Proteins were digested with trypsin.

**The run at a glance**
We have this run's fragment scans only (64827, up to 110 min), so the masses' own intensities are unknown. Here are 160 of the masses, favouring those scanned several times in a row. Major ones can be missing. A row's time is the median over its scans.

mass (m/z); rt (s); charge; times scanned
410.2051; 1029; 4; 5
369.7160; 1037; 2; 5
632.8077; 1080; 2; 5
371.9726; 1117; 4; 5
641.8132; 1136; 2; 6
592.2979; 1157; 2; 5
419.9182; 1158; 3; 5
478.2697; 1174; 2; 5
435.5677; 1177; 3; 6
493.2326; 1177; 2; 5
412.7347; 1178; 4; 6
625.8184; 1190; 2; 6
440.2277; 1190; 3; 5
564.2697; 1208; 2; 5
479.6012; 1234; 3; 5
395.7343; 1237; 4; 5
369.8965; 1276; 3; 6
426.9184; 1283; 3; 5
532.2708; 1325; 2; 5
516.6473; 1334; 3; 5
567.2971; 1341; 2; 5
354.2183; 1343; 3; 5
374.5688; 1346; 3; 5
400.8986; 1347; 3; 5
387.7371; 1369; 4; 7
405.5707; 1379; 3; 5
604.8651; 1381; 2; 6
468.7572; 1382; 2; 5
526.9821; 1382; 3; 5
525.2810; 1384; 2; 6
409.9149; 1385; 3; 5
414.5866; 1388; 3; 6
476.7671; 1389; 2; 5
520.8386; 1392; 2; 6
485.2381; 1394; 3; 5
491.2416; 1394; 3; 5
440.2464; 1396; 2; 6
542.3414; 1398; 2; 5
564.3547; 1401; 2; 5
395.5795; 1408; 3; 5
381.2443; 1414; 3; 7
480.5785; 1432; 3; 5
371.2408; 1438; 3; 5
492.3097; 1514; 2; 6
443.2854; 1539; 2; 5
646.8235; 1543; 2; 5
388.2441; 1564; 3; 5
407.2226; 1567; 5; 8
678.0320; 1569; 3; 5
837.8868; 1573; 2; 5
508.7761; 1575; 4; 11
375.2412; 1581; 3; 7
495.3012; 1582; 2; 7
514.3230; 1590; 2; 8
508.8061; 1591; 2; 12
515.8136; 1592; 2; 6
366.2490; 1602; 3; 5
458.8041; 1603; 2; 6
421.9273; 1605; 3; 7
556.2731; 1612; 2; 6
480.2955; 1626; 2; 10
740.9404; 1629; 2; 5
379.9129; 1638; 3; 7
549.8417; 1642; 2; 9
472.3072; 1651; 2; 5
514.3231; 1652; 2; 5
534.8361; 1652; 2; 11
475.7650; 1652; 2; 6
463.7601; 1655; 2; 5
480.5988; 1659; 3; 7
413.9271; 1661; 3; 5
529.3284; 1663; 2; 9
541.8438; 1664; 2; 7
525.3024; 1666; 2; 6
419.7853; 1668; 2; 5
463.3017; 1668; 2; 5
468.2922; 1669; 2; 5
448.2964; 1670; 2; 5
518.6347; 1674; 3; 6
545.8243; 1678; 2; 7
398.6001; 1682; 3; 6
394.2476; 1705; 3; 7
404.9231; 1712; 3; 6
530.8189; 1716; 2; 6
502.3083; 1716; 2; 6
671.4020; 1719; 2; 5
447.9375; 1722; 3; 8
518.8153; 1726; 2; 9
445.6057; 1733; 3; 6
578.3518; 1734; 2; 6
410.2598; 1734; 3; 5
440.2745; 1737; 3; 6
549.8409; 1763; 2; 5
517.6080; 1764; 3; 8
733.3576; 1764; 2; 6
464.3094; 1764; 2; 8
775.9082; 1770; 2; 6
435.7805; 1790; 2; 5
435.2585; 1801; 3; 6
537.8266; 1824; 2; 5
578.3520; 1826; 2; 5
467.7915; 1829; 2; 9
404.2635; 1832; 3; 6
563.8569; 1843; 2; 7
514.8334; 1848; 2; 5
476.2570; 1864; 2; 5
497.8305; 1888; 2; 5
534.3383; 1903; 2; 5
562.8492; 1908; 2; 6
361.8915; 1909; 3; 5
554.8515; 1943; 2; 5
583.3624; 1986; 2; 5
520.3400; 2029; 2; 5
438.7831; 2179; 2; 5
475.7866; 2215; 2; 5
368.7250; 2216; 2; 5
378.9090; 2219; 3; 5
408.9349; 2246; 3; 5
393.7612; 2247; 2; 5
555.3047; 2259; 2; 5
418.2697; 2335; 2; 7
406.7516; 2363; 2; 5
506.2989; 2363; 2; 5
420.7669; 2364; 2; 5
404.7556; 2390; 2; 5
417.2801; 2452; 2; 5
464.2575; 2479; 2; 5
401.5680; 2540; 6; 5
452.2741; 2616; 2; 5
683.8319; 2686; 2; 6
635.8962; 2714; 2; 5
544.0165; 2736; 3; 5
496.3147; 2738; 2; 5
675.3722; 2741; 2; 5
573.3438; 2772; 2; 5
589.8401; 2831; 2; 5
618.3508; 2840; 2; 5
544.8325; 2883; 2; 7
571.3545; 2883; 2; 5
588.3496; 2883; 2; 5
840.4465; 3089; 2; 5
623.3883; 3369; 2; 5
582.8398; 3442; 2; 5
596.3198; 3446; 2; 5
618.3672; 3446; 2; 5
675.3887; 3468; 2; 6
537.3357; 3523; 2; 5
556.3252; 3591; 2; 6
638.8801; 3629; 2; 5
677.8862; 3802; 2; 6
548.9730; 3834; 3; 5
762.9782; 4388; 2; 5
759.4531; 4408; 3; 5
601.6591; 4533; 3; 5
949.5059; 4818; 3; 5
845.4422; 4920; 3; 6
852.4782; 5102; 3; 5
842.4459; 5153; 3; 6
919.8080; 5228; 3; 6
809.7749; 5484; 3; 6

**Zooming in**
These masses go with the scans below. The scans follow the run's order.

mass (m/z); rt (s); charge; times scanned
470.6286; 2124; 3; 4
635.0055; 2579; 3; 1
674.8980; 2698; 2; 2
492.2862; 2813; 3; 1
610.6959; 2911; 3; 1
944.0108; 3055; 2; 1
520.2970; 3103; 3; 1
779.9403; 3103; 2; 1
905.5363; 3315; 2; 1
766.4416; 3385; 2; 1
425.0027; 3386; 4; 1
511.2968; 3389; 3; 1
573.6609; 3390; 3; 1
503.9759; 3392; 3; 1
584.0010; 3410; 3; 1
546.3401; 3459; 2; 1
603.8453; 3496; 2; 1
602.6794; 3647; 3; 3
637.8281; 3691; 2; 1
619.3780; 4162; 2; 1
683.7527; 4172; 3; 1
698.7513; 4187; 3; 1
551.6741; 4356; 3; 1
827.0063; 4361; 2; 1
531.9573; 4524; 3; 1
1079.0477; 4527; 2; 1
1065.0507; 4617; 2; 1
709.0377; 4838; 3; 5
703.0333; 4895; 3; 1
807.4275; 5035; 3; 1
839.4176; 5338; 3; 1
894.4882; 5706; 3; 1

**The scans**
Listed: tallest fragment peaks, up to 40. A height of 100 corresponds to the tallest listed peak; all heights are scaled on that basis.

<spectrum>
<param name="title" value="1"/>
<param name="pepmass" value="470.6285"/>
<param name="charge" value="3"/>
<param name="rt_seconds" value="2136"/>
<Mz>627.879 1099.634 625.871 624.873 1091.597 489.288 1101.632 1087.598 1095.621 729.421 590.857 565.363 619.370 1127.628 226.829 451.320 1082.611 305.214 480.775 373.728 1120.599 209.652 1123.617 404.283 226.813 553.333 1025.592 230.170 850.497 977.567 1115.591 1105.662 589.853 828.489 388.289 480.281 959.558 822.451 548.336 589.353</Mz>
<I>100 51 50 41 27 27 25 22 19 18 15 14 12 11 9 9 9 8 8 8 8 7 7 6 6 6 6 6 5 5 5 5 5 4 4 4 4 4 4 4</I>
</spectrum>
Candidates, best first:
#1 [+304.2071]-VRGEVNK[+304.2071] [90%]
Fragment matches: 451.320 y1+, 565.363 y2+, 850.497 y5+, 404.283 b1+, 373.728 b4++, 959.558 b6+, 480.281 b6++, 548.336 y2-NH3+, 729.421 b4-NH3+, 828.489 b5-NH3+, 305.214 tag ion

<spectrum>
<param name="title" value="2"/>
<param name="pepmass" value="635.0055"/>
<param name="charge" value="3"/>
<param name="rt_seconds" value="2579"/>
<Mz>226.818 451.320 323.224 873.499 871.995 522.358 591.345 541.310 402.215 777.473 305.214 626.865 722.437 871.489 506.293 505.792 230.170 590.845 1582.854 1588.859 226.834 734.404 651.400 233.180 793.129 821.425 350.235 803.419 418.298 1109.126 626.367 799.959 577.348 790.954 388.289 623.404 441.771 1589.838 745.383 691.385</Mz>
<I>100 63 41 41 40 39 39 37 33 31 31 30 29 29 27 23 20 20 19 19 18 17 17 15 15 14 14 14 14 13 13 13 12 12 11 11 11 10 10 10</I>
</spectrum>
Candidates, best first:
#1 [+304.2071]-IDSNSM[+15.9949]ASPGTAK[+304.2071] [99%]
Fragment matches: 451.320 y1+, 522.358 y2+, 623.404 y3+, 777.473 y5+, 418.298 b1+, 734.404 b4+, 821.425 b5+, 803.419 b5-H2O+, 305.214 tag ion

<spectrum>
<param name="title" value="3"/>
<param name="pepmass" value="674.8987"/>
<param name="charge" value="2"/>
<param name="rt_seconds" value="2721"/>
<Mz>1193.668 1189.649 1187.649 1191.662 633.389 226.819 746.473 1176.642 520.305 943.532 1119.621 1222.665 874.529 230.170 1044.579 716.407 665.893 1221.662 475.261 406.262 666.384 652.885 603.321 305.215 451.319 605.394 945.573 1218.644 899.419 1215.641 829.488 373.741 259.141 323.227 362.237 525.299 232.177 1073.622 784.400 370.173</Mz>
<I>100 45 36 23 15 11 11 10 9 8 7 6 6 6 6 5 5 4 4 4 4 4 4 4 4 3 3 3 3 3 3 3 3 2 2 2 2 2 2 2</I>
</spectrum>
Candidates, best first:
#1 [+304.2071]-TNIIQAQTR [99%]
Fragment matches: 475.261 y4+, 603.321 y5+, 716.407 y6+, 829.488 y7+, 943.532 y8+, 406.262 b1+, 520.305 b2+, 633.389 b3+, 746.473 b4+, 874.529 b5+, 945.573 b6+, 1073.622 b7+, 259.141 y2-NH3+, 605.394 a3+, 665.893 p-H2O++, 666.384 p-NH3++, 305.215 tag ion

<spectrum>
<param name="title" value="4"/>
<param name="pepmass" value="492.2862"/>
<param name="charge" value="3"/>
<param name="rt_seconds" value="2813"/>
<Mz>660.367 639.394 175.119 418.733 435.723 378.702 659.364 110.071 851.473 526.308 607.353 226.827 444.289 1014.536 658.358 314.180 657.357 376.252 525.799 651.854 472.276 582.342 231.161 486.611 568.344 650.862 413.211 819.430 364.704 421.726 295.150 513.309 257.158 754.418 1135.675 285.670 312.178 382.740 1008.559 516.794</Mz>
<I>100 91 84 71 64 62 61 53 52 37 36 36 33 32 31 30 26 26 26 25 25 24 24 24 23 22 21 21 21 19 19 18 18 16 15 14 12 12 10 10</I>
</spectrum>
Candidates, best first:
#1 [+304.2071]-RYPDLTLHR [99%]
Fragment matches: 175.119 y1+, 312.178 y2+, 526.308 y4+, 639.394 y5+, 754.418 y6+, 851.473 y7+, 1014.536 y8+, 231.161 b1++, 418.733 b4++, 525.799 b6++, 582.342 b7++, 295.150 y2-NH3+, 607.353 b2-NH3+, 819.430 b4-NH3+, 516.794 b6-H2O++, 486.611 p-NH3+++, 110.071 imm H

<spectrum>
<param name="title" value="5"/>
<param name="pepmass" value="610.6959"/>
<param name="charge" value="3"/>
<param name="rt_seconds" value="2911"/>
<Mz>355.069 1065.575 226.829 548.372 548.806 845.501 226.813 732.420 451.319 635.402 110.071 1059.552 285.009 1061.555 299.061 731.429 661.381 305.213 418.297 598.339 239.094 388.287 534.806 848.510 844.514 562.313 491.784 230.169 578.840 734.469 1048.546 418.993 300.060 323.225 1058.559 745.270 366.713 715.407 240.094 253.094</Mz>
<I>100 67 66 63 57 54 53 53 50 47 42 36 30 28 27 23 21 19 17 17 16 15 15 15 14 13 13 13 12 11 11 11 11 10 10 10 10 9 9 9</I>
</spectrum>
Candidates, best first:
#1 [+304.2071]-QEVAIHNVSPK[+304.2071] [99%]
Fragment matches: 451.319 y1+, 548.372 y2+, 635.402 y3+, 734.469 y4+, 848.510 y5+, 562.313 b2+, 661.381 b3+, 732.420 b4+, 845.501 b5+, 491.784 b6++, 548.806 b7++, 598.339 b8++, 110.071 imm H, 305.213 tag ion

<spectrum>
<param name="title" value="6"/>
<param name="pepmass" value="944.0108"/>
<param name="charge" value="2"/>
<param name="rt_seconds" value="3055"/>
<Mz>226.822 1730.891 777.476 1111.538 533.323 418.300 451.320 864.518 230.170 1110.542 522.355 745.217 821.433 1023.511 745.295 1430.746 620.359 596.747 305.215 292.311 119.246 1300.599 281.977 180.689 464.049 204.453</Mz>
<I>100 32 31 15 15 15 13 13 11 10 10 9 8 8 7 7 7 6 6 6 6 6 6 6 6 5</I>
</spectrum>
Relative to scan 2, the neutral mass is about 15.99 Da lighter. Shared peaks include that scan's b1+, b5+, y1+, y2+ and y5+.
Candidates, best first:
#1 [+304.2071]-IDSNSMASPGTAK[+304.2071] [99%]
Fragment matches: 451.320 y1+, 522.355 y2+, 777.476 y5+, 864.518 y6+, 418.300 b1+, 533.323 b2+, 620.359 b3+, 821.433 b5+, 1023.511 b7+, 1110.542 b8+, 305.215 tag ion

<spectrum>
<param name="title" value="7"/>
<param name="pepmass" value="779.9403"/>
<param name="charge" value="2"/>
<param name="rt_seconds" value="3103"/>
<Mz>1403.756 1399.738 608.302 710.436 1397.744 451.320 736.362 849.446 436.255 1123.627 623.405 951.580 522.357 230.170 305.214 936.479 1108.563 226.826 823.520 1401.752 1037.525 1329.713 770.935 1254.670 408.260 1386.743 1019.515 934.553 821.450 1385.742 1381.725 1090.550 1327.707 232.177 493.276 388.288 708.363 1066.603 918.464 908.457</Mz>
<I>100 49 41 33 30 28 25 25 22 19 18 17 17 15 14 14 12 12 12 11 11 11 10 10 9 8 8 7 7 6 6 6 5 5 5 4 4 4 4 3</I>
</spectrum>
Candidates, best first:
#1 [+304.2071]-MGDQLSTAK[+304.2071] [99%]
Fragment matches: 451.320 y1+, 522.357 y2+, 623.405 y3+, 710.436 y4+, 823.520 y5+, 951.580 y6+, 1066.603 y7+, 1123.627 y8+, 436.255 b1+, 493.276 b2+, 608.302 b3+, 736.362 b4+, 849.446 b5+, 936.479 b6+, 1037.525 b7+, 1108.563 b8+, 934.553 y6-NH3+, 918.464 b6-H2O+, 1019.515 b7-H2O+, 1090.550 b8-H2O+, 408.260 a1+, 708.363 a4+, 821.450 a5+, 770.935 p-H2O++, 305.214 tag ion

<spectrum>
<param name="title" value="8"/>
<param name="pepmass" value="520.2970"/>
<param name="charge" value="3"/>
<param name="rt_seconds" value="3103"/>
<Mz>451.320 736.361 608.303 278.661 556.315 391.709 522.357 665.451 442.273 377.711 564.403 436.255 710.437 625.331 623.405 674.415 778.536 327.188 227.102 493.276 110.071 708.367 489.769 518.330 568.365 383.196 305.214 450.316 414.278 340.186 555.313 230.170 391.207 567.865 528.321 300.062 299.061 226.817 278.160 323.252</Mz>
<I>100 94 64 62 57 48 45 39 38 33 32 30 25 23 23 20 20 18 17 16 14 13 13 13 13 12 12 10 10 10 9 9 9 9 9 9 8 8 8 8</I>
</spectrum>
The same neutral mass as scan 7, in a different charge state and at about the same time. Recurring here: scan 7's b1+, b2+, b3+, b4+, y1+, y2+, y3+ and y4+.
Candidates, best first:
#1 [+304.2071]-MGDQLSTAK[+304.2071] [99%]
Fragment matches: 451.320 y1+, 522.357 y2+, 623.405 y3+, 710.437 y4+, 436.255 b1+, 493.276 b2+, 608.303 b3+, 736.361 b4+, 708.367 a4+, 305.214 tag ion

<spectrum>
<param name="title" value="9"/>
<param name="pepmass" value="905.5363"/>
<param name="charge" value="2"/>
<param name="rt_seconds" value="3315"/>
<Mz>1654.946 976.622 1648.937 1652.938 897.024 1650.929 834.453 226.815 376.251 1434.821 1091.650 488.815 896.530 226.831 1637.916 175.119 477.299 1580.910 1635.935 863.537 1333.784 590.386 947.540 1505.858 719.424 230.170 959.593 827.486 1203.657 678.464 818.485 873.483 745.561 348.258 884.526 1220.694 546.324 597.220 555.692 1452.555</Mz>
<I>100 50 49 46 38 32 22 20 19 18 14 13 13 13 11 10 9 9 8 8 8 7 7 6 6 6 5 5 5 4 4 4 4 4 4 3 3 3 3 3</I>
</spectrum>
Candidates, best first:
#1 [+304.2071]-ATLEDLGQAK[+304.2071]R [99%]
Fragment matches: 175.119 y1+, 678.464 y3+, 863.537 y5+, 976.622 y6+, 488.815 y6++, 1091.650 y7+, 546.324 y7++, 1220.694 y8+, 1333.784 y9+, 1434.821 y10+, 376.251 b1+, 477.299 b2+, 590.386 b3+, 719.424 b4+, 834.453 b5+, 947.540 b6+, 1203.657 b9+, 818.485 b10++, 959.593 y6-NH3+, 348.258 a1+, 896.530 p-H2O++, 897.024 p-NH3++

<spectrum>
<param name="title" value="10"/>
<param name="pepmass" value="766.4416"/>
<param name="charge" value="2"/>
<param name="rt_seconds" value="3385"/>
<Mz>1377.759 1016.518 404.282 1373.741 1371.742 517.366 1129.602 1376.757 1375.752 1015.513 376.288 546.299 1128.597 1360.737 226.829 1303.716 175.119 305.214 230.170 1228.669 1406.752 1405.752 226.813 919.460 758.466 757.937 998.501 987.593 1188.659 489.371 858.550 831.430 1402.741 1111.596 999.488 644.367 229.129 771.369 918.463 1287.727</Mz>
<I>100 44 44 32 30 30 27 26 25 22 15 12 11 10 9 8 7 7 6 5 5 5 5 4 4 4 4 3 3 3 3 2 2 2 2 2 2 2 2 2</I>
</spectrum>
Candidates, best first:
#1 [+304.2071]-VLPSGVESNVAR [99%]
Fragment matches: 175.119 y1+, 546.299 y5+, 831.430 y8+, 918.463 y9+, 1015.513 y10+, 1128.597 y11+, 404.282 b1+, 517.366 b2+, 758.466 b5+, 229.129 y2-NH3+, 376.288 a1+, 489.371 a2+, 305.214 tag ion

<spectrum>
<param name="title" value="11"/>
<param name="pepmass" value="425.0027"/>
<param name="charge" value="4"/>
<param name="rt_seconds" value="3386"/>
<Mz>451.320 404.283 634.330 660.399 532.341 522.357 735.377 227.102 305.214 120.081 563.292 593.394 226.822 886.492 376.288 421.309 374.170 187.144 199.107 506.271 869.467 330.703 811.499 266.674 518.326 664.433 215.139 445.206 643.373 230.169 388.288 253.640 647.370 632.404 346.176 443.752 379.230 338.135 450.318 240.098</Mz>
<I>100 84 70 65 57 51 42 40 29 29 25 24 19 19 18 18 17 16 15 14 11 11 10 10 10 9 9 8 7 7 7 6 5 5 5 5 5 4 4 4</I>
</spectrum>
Candidates, best first:
#1 [+304.2071]-VQQPEFAAAK[+304.2071] [99%]
Fragment matches: 451.320 y1+, 522.357 y2+, 593.394 y3+, 664.433 y4+, 811.499 y5+, 404.283 b1+, 532.341 b2+, 660.399 b3+, 886.492 b5+, 643.373 b3-NH3+, 869.467 b5-NH3+, 376.288 a1+, 632.404 a3+, 199.107 int PE-CO, 227.102 int PE, 374.170 int PEF, 445.206 int PEFA, 120.081 imm F, 305.214 tag ion

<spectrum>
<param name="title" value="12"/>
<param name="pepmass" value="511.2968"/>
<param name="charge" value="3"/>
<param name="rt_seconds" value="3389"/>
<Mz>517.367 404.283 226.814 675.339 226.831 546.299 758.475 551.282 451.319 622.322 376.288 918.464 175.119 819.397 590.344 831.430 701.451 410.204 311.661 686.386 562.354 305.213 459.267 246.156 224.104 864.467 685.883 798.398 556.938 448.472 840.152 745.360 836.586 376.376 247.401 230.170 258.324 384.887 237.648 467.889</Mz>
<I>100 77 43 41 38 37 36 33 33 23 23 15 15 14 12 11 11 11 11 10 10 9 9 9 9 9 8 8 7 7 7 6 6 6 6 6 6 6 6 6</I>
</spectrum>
The same neutral mass as scan 10, at another charge and at about the same time. Shared peaks include scan 10's b1+, b2+, b5+, y1+, y5+, y8+ and y9+.
Candidates, best first:
#1 [+304.2071]-VLPSGVESNVAR [99%]
Fragment matches: 175.119 y1+, 246.156 y2+, 459.267 y4+, 546.299 y5+, 675.339 y6+, 831.430 y8+, 918.464 y9+, 404.283 b1+, 517.367 b2+, 701.451 b4+, 758.475 b5+, 376.288 a1+, 305.213 tag ion

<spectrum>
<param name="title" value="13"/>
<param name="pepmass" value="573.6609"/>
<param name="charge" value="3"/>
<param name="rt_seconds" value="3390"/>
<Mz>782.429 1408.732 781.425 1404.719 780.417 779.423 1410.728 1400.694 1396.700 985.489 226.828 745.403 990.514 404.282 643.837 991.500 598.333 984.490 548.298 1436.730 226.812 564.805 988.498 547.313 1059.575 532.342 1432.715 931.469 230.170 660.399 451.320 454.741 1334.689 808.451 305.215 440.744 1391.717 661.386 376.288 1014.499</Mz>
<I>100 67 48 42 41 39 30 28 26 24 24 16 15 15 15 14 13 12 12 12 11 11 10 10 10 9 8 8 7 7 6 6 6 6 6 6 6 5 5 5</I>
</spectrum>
Candidates, best first:
#1 [+304.2071]-VQQPEFAAAK[+304.2071], carrying a sodium ion in place of a proton (+21.982 Da) at an undetermined site [40%]
Fragment matches: 451.320 y1+, 1059.575 y7+, 404.282 b1+, 532.342 b2+, 660.399 b3+, 376.288 a1+, 305.215 tag ion

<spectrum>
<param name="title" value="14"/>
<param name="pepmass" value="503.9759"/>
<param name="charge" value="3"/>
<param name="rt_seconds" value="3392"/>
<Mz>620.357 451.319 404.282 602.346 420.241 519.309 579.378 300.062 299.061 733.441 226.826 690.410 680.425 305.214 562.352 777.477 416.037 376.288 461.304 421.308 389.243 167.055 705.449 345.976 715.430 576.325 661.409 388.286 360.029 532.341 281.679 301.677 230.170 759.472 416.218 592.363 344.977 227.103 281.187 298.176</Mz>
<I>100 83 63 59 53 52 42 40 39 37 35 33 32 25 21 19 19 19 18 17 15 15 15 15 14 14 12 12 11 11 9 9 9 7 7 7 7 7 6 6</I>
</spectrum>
Candidates, best first:
#1 [+304.2071]-DVTLPTQK[+304.2071] [99%]
Fragment matches: 451.319 y1+, 579.378 y2+, 680.425 y3+, 777.477 y4+, 389.243 y4++, 420.241 b1+, 519.309 b2+, 620.357 b3+, 733.441 b4+, 562.352 y2-NH3+, 281.679 y2-NH3++, 759.472 y4-H2O+, 602.346 b3-H2O+, 715.430 b4-H2O+, 592.363 a3+, 705.449 a4+, 305.214 tag ion

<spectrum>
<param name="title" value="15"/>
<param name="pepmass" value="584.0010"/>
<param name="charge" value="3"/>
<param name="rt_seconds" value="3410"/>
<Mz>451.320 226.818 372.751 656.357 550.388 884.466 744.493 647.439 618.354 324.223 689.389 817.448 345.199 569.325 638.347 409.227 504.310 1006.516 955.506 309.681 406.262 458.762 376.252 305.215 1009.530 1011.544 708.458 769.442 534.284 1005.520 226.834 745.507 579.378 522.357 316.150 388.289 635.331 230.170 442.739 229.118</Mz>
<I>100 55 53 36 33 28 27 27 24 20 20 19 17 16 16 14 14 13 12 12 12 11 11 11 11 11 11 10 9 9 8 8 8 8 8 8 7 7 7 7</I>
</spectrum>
Candidates, best first:
#1 [+304.2071]-TYSLDASGTVK[+304.2071] [99%]
Fragment matches: 451.320 y1+, 550.388 y2+, 708.458 y4+, 406.262 b1+, 569.325 b2+, 656.357 b3+, 769.442 b4+, 884.466 b5+, 955.506 b6+, 638.347 b3-H2O+, 316.150 int SLD, 305.215 tag ion

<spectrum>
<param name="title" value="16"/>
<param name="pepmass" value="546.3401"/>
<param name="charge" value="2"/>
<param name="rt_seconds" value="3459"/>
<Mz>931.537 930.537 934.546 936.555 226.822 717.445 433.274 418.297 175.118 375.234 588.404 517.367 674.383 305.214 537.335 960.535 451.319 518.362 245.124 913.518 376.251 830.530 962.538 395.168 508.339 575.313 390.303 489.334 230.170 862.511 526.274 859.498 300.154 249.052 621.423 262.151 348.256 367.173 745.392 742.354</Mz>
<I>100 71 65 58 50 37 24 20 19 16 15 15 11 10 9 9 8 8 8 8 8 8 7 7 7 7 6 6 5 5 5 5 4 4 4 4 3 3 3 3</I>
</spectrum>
Candidates, best first:
#1 [+304.2071]-LVAEISR [99%]
Fragment matches: 175.118 y1+, 262.151 y2+, 375.234 y3+, 575.313 y5+, 674.383 y6+, 418.297 b1+, 517.367 b2+, 588.404 b3+, 717.445 b4+, 830.530 b5+, 245.124 y2-NH3+, 390.303 a1+, 537.335 p-H2O++, 300.154 int VAE, 305.214 tag ion

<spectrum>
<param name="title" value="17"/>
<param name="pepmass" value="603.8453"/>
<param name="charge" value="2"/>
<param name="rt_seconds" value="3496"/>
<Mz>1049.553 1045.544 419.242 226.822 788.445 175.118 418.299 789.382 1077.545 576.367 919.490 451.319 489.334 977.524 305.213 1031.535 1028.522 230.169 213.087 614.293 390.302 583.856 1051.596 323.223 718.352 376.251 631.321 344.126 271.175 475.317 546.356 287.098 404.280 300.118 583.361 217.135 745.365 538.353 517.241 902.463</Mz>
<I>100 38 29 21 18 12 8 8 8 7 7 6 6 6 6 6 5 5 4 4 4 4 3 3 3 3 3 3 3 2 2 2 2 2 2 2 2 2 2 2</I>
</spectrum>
Candidates, best first:
#1 [+304.2071]-LASPDMIR [99%]
Fragment matches: 175.118 y1+, 419.242 y3+, 631.321 y5+, 718.352 y6+, 418.299 b1+, 489.334 b2+, 576.367 b3+, 788.445 b5+, 919.490 b6+, 271.175 y2-NH3+, 517.241 y4-NH3+, 614.293 y5-NH3+, 390.302 a1+, 300.118 int SPD, 344.126 int PDM, 305.213 tag ion

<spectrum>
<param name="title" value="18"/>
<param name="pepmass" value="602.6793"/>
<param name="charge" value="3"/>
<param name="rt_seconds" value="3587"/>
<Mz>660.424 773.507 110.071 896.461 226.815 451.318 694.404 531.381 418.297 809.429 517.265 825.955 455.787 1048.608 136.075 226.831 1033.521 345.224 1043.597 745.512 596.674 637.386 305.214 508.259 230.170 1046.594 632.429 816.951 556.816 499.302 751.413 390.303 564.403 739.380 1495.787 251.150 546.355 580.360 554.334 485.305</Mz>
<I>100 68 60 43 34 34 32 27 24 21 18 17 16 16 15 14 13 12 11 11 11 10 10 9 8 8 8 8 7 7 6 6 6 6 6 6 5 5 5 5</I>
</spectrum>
Candidates, best first:
#1 [+304.2071]-LLEIHSN[+0.9840]GGEK[+304.2071] [99%]
Fragment matches: 451.318 y1+, 580.360 y2+, 637.386 y3+, 694.404 y4+, 809.429 y5+, 896.461 y6+, 1033.521 y7+, 517.265 y7++, 418.297 b1+, 531.381 b2+, 660.424 b3+, 773.507 b4+, 455.787 b5++, 499.302 b6++, 556.816 b7++, 508.259 y7-H2O++, 390.303 a1+, 632.429 a3+, 745.512 a4+, 596.674 p-H2O+++, 251.150 int IH, 110.071 imm H, 305.214 tag ion

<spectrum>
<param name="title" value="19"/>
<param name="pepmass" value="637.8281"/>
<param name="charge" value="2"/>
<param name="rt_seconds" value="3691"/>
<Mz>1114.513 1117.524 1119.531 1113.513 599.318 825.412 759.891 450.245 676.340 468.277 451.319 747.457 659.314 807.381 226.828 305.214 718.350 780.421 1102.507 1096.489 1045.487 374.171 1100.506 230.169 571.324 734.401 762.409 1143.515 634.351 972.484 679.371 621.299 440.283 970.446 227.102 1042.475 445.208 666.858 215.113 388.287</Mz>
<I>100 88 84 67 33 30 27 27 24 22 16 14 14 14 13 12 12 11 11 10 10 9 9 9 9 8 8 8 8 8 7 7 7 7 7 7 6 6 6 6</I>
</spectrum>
Candidates, best first:
#1 [+304.2071]-YMPEFAGR [99%]
Fragment matches: 450.245 y4+, 676.340 y6+, 807.381 y7+, 468.277 b1+, 599.318 b2+, 825.412 b4+, 972.484 b5+, 215.113 y2-NH3+, 659.314 y6-NH3+, 440.283 a1+, 571.324 a2+, 374.171 int PEF, 445.208 int PEFA, 305.214 tag ion
Likely also present: [+304.2071]-GPYGTVLSNPPYGER/3 at m/z 637.67, with 621.299 y5+, 679.371 b4+, 718.350 y6+, 780.421 b5+

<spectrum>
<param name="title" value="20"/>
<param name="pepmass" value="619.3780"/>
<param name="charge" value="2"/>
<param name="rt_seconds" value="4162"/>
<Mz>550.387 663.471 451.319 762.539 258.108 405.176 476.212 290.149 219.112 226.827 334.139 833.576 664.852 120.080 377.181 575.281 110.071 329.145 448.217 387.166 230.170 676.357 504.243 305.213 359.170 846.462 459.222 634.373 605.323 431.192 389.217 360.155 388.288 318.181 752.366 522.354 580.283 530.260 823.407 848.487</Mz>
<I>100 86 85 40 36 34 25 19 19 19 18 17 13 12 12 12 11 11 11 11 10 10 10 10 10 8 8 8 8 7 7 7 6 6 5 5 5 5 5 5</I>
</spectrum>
Candidates, best first:
#1 ADAFAVIVK[+304.2071] [99%]
Fragment matches: 451.319 y1+, 550.387 y2+, 663.471 y3+, 762.539 y4+, 833.576 y5+, 258.108 b3+, 405.176 b4+, 476.212 b5+, 575.281 b6+, 387.166 b4-H2O+, 377.181 a4+, 448.217 a5+, 219.112 int AF, 290.149 int AFA, 318.181 int FAV, 334.139 int DAF, 389.217 int AFAV, 120.080 imm F, 305.213 tag ion

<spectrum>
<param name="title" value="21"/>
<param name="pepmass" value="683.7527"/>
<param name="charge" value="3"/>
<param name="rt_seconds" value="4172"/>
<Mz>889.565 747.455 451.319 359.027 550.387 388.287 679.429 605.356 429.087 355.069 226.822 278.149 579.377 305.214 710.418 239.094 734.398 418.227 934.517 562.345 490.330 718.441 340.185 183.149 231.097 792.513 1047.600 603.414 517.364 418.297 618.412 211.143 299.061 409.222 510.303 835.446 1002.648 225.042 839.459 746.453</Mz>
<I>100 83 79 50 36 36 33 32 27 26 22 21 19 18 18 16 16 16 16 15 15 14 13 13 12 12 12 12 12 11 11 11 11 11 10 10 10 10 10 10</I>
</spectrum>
Candidates, best first:
#1 VTEDGK[+304.2071]ILPLEVK[+304.2071] [99%]
Fragment matches: 451.319 y1+, 550.387 y2+, 679.429 y3+, 792.513 y4+, 889.565 y5+, 1002.648 y6+, 934.517 b6+, 1047.600 b7+, 340.185 int PLE, 603.414 int GK[+304.2071]I, 605.356 int DGK[+304.2071], 718.441 int DGK[+304.2071]I, 734.398 int EDGK[+304.2071], 305.214 tag ion

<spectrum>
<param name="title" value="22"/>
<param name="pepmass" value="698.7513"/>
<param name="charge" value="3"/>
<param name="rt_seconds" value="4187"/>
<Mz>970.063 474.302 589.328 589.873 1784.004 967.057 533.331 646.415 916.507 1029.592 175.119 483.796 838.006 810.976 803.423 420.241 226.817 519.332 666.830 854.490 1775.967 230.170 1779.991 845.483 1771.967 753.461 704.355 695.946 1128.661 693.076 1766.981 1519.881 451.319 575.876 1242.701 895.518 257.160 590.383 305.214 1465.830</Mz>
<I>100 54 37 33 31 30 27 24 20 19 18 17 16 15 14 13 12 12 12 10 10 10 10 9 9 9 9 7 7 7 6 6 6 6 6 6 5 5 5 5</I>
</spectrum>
Candidates, best first:
#1 [+304.2071]-DK[+304.2071]NVLLVDDSIVR [99%]
Fragment matches: 175.119 y1+, 474.302 y4+, 589.328 y5+, 704.355 y6+, 803.423 y7+, 916.507 y8+, 1029.592 y9+, 1128.661 y10+, 1242.701 y11+, 838.006 y12++, 420.241 b1+, 483.796 b3++, 533.331 b4++, 589.873 b5++, 646.415 b6++, 695.946 b7++, 753.461 b8++, 810.976 b9++, 854.490 b10++, 257.160 y2-NH3+, 845.483 b10-H2O++, 693.076 p-NH3+++, 305.214 tag ion

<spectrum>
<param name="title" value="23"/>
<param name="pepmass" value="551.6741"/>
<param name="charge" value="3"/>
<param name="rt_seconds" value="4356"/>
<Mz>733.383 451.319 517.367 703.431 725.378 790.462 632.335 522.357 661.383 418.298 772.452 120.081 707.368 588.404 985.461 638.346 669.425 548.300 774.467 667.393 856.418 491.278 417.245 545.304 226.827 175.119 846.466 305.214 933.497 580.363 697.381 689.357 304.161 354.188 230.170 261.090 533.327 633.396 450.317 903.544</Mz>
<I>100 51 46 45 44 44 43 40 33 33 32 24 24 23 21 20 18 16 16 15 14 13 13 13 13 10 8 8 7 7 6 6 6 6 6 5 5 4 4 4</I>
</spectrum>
Candidates, best first:
#1 [+304.2071]-ENLIVLSEK[+304.2071] [99%]
Fragment matches: 451.319 y1+, 580.363 y2+, 667.393 y3+, 548.300 b2+, 661.383 b3+, 774.467 b4+, 305.214 tag ion

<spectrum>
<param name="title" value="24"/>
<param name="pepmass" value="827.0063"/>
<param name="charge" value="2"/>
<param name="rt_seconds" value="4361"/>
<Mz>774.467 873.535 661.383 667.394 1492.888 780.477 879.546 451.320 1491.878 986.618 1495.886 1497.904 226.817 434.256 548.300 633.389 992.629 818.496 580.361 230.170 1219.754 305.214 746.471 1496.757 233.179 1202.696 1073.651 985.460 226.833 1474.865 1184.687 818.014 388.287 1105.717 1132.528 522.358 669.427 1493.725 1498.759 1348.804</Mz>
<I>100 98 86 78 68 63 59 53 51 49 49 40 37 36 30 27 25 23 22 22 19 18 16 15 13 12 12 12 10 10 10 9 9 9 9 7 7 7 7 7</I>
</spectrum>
Same neutral mass as scan 23, in a different charge state and at about the same time. Shared peaks include that scan's b2+, b3+, b4+, y1+, y2+ and y3+.
Candidates, best first:
#1 [+304.2071]-ENLIVLSEK[+304.2071] [99%]
Fragment matches: 451.320 y1+, 580.361 y2+, 667.394 y3+, 780.477 y4+, 879.546 y5+, 992.629 y6+, 1105.717 y7+, 1219.754 y8+, 434.256 b1+, 548.300 b2+, 661.383 b3+, 774.467 b4+, 873.535 b5+, 986.618 b6+, 1073.651 b7+, 1202.696 b8+, 1184.687 b8-H2O+, 633.389 a3+, 746.471 a4+, 818.496 p-NH3++, 305.214 tag ion

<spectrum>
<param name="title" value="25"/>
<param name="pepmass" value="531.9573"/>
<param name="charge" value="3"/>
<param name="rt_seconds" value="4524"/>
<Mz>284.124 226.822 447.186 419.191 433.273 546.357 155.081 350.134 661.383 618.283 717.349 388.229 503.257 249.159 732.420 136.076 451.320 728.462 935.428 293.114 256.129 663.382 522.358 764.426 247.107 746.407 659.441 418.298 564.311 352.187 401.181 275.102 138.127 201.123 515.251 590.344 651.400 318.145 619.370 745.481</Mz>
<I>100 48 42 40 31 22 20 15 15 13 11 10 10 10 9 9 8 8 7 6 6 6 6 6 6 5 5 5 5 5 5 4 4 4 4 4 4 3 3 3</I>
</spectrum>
Candidates, best first:
#1 [+304.2071]-QILSMVDDAAAR [99%]
Fragment matches: 388.229 y4+, 503.257 y5+, 618.283 y6+, 717.349 y7+, 935.428 y9+, 433.273 b1+, 546.357 b2+, 659.441 b3+, 728.462 b4-H2O+
Likely also present: [+304.2071]-GDLAAIVEAK[+304.2071]/3 at m/z 532.33, with 451.320 y1+, 522.358 y2+, 590.344 b3+, 651.400 y3+, 661.383 b4+, 732.420 b5+

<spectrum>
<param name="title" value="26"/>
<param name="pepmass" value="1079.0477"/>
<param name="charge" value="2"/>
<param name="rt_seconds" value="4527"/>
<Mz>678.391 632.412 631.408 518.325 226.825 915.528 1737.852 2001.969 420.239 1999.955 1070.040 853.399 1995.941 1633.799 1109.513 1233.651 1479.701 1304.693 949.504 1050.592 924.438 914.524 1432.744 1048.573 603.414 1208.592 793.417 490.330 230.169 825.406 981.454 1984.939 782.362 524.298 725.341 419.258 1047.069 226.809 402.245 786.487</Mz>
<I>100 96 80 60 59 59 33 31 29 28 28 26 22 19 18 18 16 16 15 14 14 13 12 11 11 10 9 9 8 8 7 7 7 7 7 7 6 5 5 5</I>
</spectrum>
Candidates, best first:
#1 [+304.2071]-DSW[+31.9898]GAAGQVGVDYLINR [90%]
Fragment matches: 402.245 y3+, 678.391 y5+, 793.417 y6+, 949.504 y8+, 1048.573 y9+, 1233.651 y11+, 1304.693 y12+, 1432.744 y14+, 1737.852 y16+, 420.239 b1+, 725.341 b3+, 782.362 b4+, 853.399 b5+, 924.438 b6+, 981.454 b7+, 1109.513 b8+, 1208.592 b9+, 1479.701 b12+, 1633.799 y15-NH3+, 825.406 a5+, 1070.040 p-H2O++

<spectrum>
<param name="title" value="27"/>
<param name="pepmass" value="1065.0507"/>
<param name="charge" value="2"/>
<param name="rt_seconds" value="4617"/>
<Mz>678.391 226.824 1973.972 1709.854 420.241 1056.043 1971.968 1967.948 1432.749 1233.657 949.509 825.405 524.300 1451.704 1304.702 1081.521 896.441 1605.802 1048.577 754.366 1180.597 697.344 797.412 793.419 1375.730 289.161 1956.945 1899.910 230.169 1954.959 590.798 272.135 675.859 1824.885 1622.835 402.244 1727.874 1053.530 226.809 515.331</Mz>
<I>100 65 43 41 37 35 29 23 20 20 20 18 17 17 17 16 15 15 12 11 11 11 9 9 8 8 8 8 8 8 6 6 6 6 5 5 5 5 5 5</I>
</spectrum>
Against scan 26, the neutral mass is about 27.99 Da lighter. The peaks in common include that scan's y3+, y5+, y6+, y8+, y9+, y11+, y12+ and y14+. Moved by the same mass: that scan's b3+ to 697.344, b4+ to 754.366, b5+ to 825.405, b6+ to 896.441, b8+ to 1081.521.
Candidates, best first:
#1 [+304.2071]-DSW[+3.9949]GAAGQVGVDYLINR [90%]
Fragment matches: 289.161 y2+, 402.244 y3+, 515.331 y4+, 678.391 y5+, 793.419 y6+, 949.509 y8+, 1048.577 y9+, 1233.657 y11+, 1304.702 y12+, 1375.730 y13+, 1432.749 y14+, 1622.835 y15+, 1709.854 y16+, 420.241 b1+, 697.344 b3+, 754.366 b4+, 825.405 b5+, 896.441 b6+, 1081.521 b8+, 1180.597 b9+, 1451.704 b12+, 272.135 y2-NH3+, 1605.802 y15-NH3+, 797.412 a5+, 1053.530 a8+, 1056.043 p-H2O++

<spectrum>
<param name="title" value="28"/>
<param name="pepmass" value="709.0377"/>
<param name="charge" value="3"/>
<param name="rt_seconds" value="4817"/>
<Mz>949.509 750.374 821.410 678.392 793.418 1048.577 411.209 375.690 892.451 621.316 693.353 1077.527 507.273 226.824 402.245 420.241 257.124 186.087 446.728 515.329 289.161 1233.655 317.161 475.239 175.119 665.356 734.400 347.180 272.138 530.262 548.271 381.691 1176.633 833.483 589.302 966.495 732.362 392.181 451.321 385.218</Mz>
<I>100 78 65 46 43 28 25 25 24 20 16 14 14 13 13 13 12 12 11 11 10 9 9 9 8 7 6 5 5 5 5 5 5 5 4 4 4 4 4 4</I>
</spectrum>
Relative to scan 27, the neutral mass is about 4.00 Da lighter. Recurring here: that scan's y2+, y3+, y4+, y5+, y6+, y8+, y9+ and y11+. Shifted by that mass: scan 27's b3+ to 693.353, b4+ to 750.374, b5+ to 821.410, b6+ to 892.451, b8+ to 1077.527.
Candidates, best first:
#1 [+304.2071]-DSWGAAGQVGVDYLINR [99%]
Fragment matches: 175.119 y1+, 289.161 y2+, 402.245 y3+, 515.329 y4+, 678.392 y5+, 793.418 y6+, 949.509 y8+, 1048.577 y9+, 1176.633 y10+, 1233.655 y11+, 420.241 b1+, 507.273 b2+, 693.353 b3+, 750.374 b4+, 821.410 b5+, 892.451 b6+, 1077.527 b8+, 272.138 y2-NH3+, 385.218 y3-NH3+, 732.362 b4-H2O+, 665.356 a3+, 186.087 int GQ, 257.124 int AGQ, 392.181 int DYL

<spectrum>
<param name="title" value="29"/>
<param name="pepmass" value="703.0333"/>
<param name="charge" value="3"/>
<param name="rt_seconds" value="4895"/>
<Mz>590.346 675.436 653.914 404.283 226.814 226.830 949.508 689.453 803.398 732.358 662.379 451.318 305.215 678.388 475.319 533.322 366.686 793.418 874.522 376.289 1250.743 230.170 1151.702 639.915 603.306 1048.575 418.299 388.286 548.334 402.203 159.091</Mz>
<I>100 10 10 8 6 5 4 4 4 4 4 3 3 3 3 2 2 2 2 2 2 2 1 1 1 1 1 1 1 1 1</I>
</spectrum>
Candidates, best first:
#1 [+304.2071]-D[-18.0106]SWGAAGQVGVDYLINR [25%]
#2 [+304.2071]-DS[-18.0106]WGAAGQVGVDYLINR [15%]
Fragment matches (first sequence): 678.388 y5+, 793.418 y6+, 949.508 y8+, 1048.575 y9+, 732.358 b4+, 803.398 b5+, 159.091 imm W, 305.215 tag ion

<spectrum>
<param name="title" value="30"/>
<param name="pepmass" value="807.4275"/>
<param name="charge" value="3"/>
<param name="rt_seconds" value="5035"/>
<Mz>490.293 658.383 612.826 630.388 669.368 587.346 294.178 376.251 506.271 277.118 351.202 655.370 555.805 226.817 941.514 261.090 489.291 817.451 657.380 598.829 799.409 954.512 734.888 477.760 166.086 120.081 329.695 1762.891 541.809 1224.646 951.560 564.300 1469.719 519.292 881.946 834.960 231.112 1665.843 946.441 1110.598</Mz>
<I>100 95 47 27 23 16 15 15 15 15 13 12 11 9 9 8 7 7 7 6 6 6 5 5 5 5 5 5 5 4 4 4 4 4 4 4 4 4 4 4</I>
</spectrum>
Candidates, best first:
#1 [+304.2071]-ANPAPPVGPALGQHGVNIMEF [99%]
Fragment matches: 166.086 y1+, 946.441 y8+, 1469.719 y14+, 1665.843 y16+, 1762.891 y17+, 881.946 y17++, 376.251 b1+, 490.293 b2+, 587.346 b3+, 658.383 b4+, 951.560 b7+, 834.960 b15++, 941.514 b17++, 277.118 y2-H2O+, 630.388 a4+, 261.090 int ME, 294.178 int PPV, 351.202 int PPVG, 519.292 int PAPPVG, 120.081 imm F

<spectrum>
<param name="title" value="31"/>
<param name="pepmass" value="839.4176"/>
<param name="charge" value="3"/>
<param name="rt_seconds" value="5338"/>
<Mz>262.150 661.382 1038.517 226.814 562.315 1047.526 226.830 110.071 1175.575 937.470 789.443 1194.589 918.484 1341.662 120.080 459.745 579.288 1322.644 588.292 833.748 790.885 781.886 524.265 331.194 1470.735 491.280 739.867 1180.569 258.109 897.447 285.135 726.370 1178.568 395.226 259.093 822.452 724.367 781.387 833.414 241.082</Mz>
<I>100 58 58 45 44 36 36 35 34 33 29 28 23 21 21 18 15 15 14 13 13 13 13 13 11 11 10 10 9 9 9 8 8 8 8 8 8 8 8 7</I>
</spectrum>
Candidates, best first:
#1 [+304.2071]-GEAVQEEFFHTVNSFIDSR [99%]
Fragment matches: 262.150 y2+, 724.367 y6+, 937.470 y8+, 1038.517 y9+, 1175.575 y10+, 588.292 y10++, 1322.644 y11+, 491.280 b2+, 562.315 b3+, 661.382 b4+, 789.443 b5+, 918.484 b6+, 1047.526 b7+, 1194.589 b8+, 1341.662 b9+, 739.867 b10++, 579.288 y10-H2O++, 781.387 b11-H2O++, 833.414 p-H2O+++, 833.748 p-NH3+++, 241.082 int EE-H2O, 258.109 int QE, 259.093 int EE, 285.135 int FH, 110.071 imm H, 120.080 imm F, 781.886 b11-H2O++ M+1

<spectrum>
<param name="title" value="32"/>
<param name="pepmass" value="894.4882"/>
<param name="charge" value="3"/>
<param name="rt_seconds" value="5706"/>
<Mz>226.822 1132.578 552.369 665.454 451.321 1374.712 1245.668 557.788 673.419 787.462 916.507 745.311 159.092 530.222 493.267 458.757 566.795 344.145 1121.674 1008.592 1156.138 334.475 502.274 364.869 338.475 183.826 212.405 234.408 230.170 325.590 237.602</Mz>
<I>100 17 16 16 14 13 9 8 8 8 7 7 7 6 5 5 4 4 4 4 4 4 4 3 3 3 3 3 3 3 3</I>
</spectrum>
Candidates, best first:
#1 [+304.2071]-TGPLNESELEWLDDILTK[+304.2071] [99%]
Fragment matches: 451.321 y1+, 552.369 y2+, 665.454 y3+, 1008.592 y6+, 1121.674 y7+, 673.419 b4+, 787.462 b5+, 916.507 b6+, 1132.578 b8+, 1245.668 b9+, 1374.712 b10+, 344.145 int LDD, 530.222 int WLDD, 159.092 imm W

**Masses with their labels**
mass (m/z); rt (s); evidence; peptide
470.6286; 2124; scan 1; [+304.2071]-VRGEVNK[+304.2071]
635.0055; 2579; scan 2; [+304.2071]-IDSNSM[+15.9949]ASPGTAK[+304.2071]
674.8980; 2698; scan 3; [+304.2071]-TNIIQAQTR
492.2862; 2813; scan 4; [+304.2071]-RYPDLTLHR
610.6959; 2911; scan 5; [+304.2071]-QEVAIHNVSPK[+304.2071]
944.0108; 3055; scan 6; [+304.2071]-IDSNSMASPGTAK[+304.2071]
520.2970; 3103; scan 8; [+304.2071]-MGDQLSTAK[+304.2071]
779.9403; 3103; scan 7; [+304.2071]-MGDQLSTAK[+304.2071]
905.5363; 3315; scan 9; [+304.2071]-ATLEDLGQAK[+304.2071]R
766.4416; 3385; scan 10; [+304.2071]-VLPSGVESNVAR
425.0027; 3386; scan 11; [+304.2071]-VQQPEFAAAK[+304.2071]
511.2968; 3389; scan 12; [+304.2071]-VLPSGVESNVAR
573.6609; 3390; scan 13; [+304.2071]-VQQPEFAAAK[+304.2071] plus a sodium ion in place of a proton (+21.982 Da), site not determined (only a guess)
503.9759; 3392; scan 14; [+304.2071]-DVTLPTQK[+304.2071]
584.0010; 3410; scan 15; [+304.2071]-TYSLDASGTVK[+304.2071]
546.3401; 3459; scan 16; [+304.2071]-LVAEISR
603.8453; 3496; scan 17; [+304.2071]-LASPDMIR
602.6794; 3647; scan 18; [+304.2071]-LLEIHSN[+0.9840]GGEK[+304.2071]
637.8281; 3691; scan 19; [+304.2071]-YMPEFAGR
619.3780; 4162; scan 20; ADAFAVIVK[+304.2071]
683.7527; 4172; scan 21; VTEDGK[+304.2071]ILPLEVK[+304.2071]
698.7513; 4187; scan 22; [+304.2071]-DK[+304.2071]NVLLVDDSIVR
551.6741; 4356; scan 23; [+304.2071]-ENLIVLSEK[+304.2071]
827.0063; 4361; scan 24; [+304.2071]-ENLIVLSEK[+304.2071]
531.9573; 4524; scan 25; [+304.2071]-QILSMVDDAAAR
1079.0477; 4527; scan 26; [+304.2071]-DSW[+31.9898]GAAGQVGVDYLINR
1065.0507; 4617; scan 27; [+304.2071]-DSW[+3.9949]GAAGQVGVDYLINR
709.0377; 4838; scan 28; [+304.2071]-DSWGAAGQVGVDYLINR
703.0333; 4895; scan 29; [+304.2071]-D[-18.0106]SWGAAGQVGVDYLINR (only a guess)
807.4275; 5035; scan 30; [+304.2071]-ANPAPPVGPALGQHGVNIMEF
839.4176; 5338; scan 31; [+304.2071]-GEAVQEEFFHTVNSFIDSR
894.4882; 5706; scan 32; [+304.2071]-TGPLNESELEWLDDILTK[+304.2071]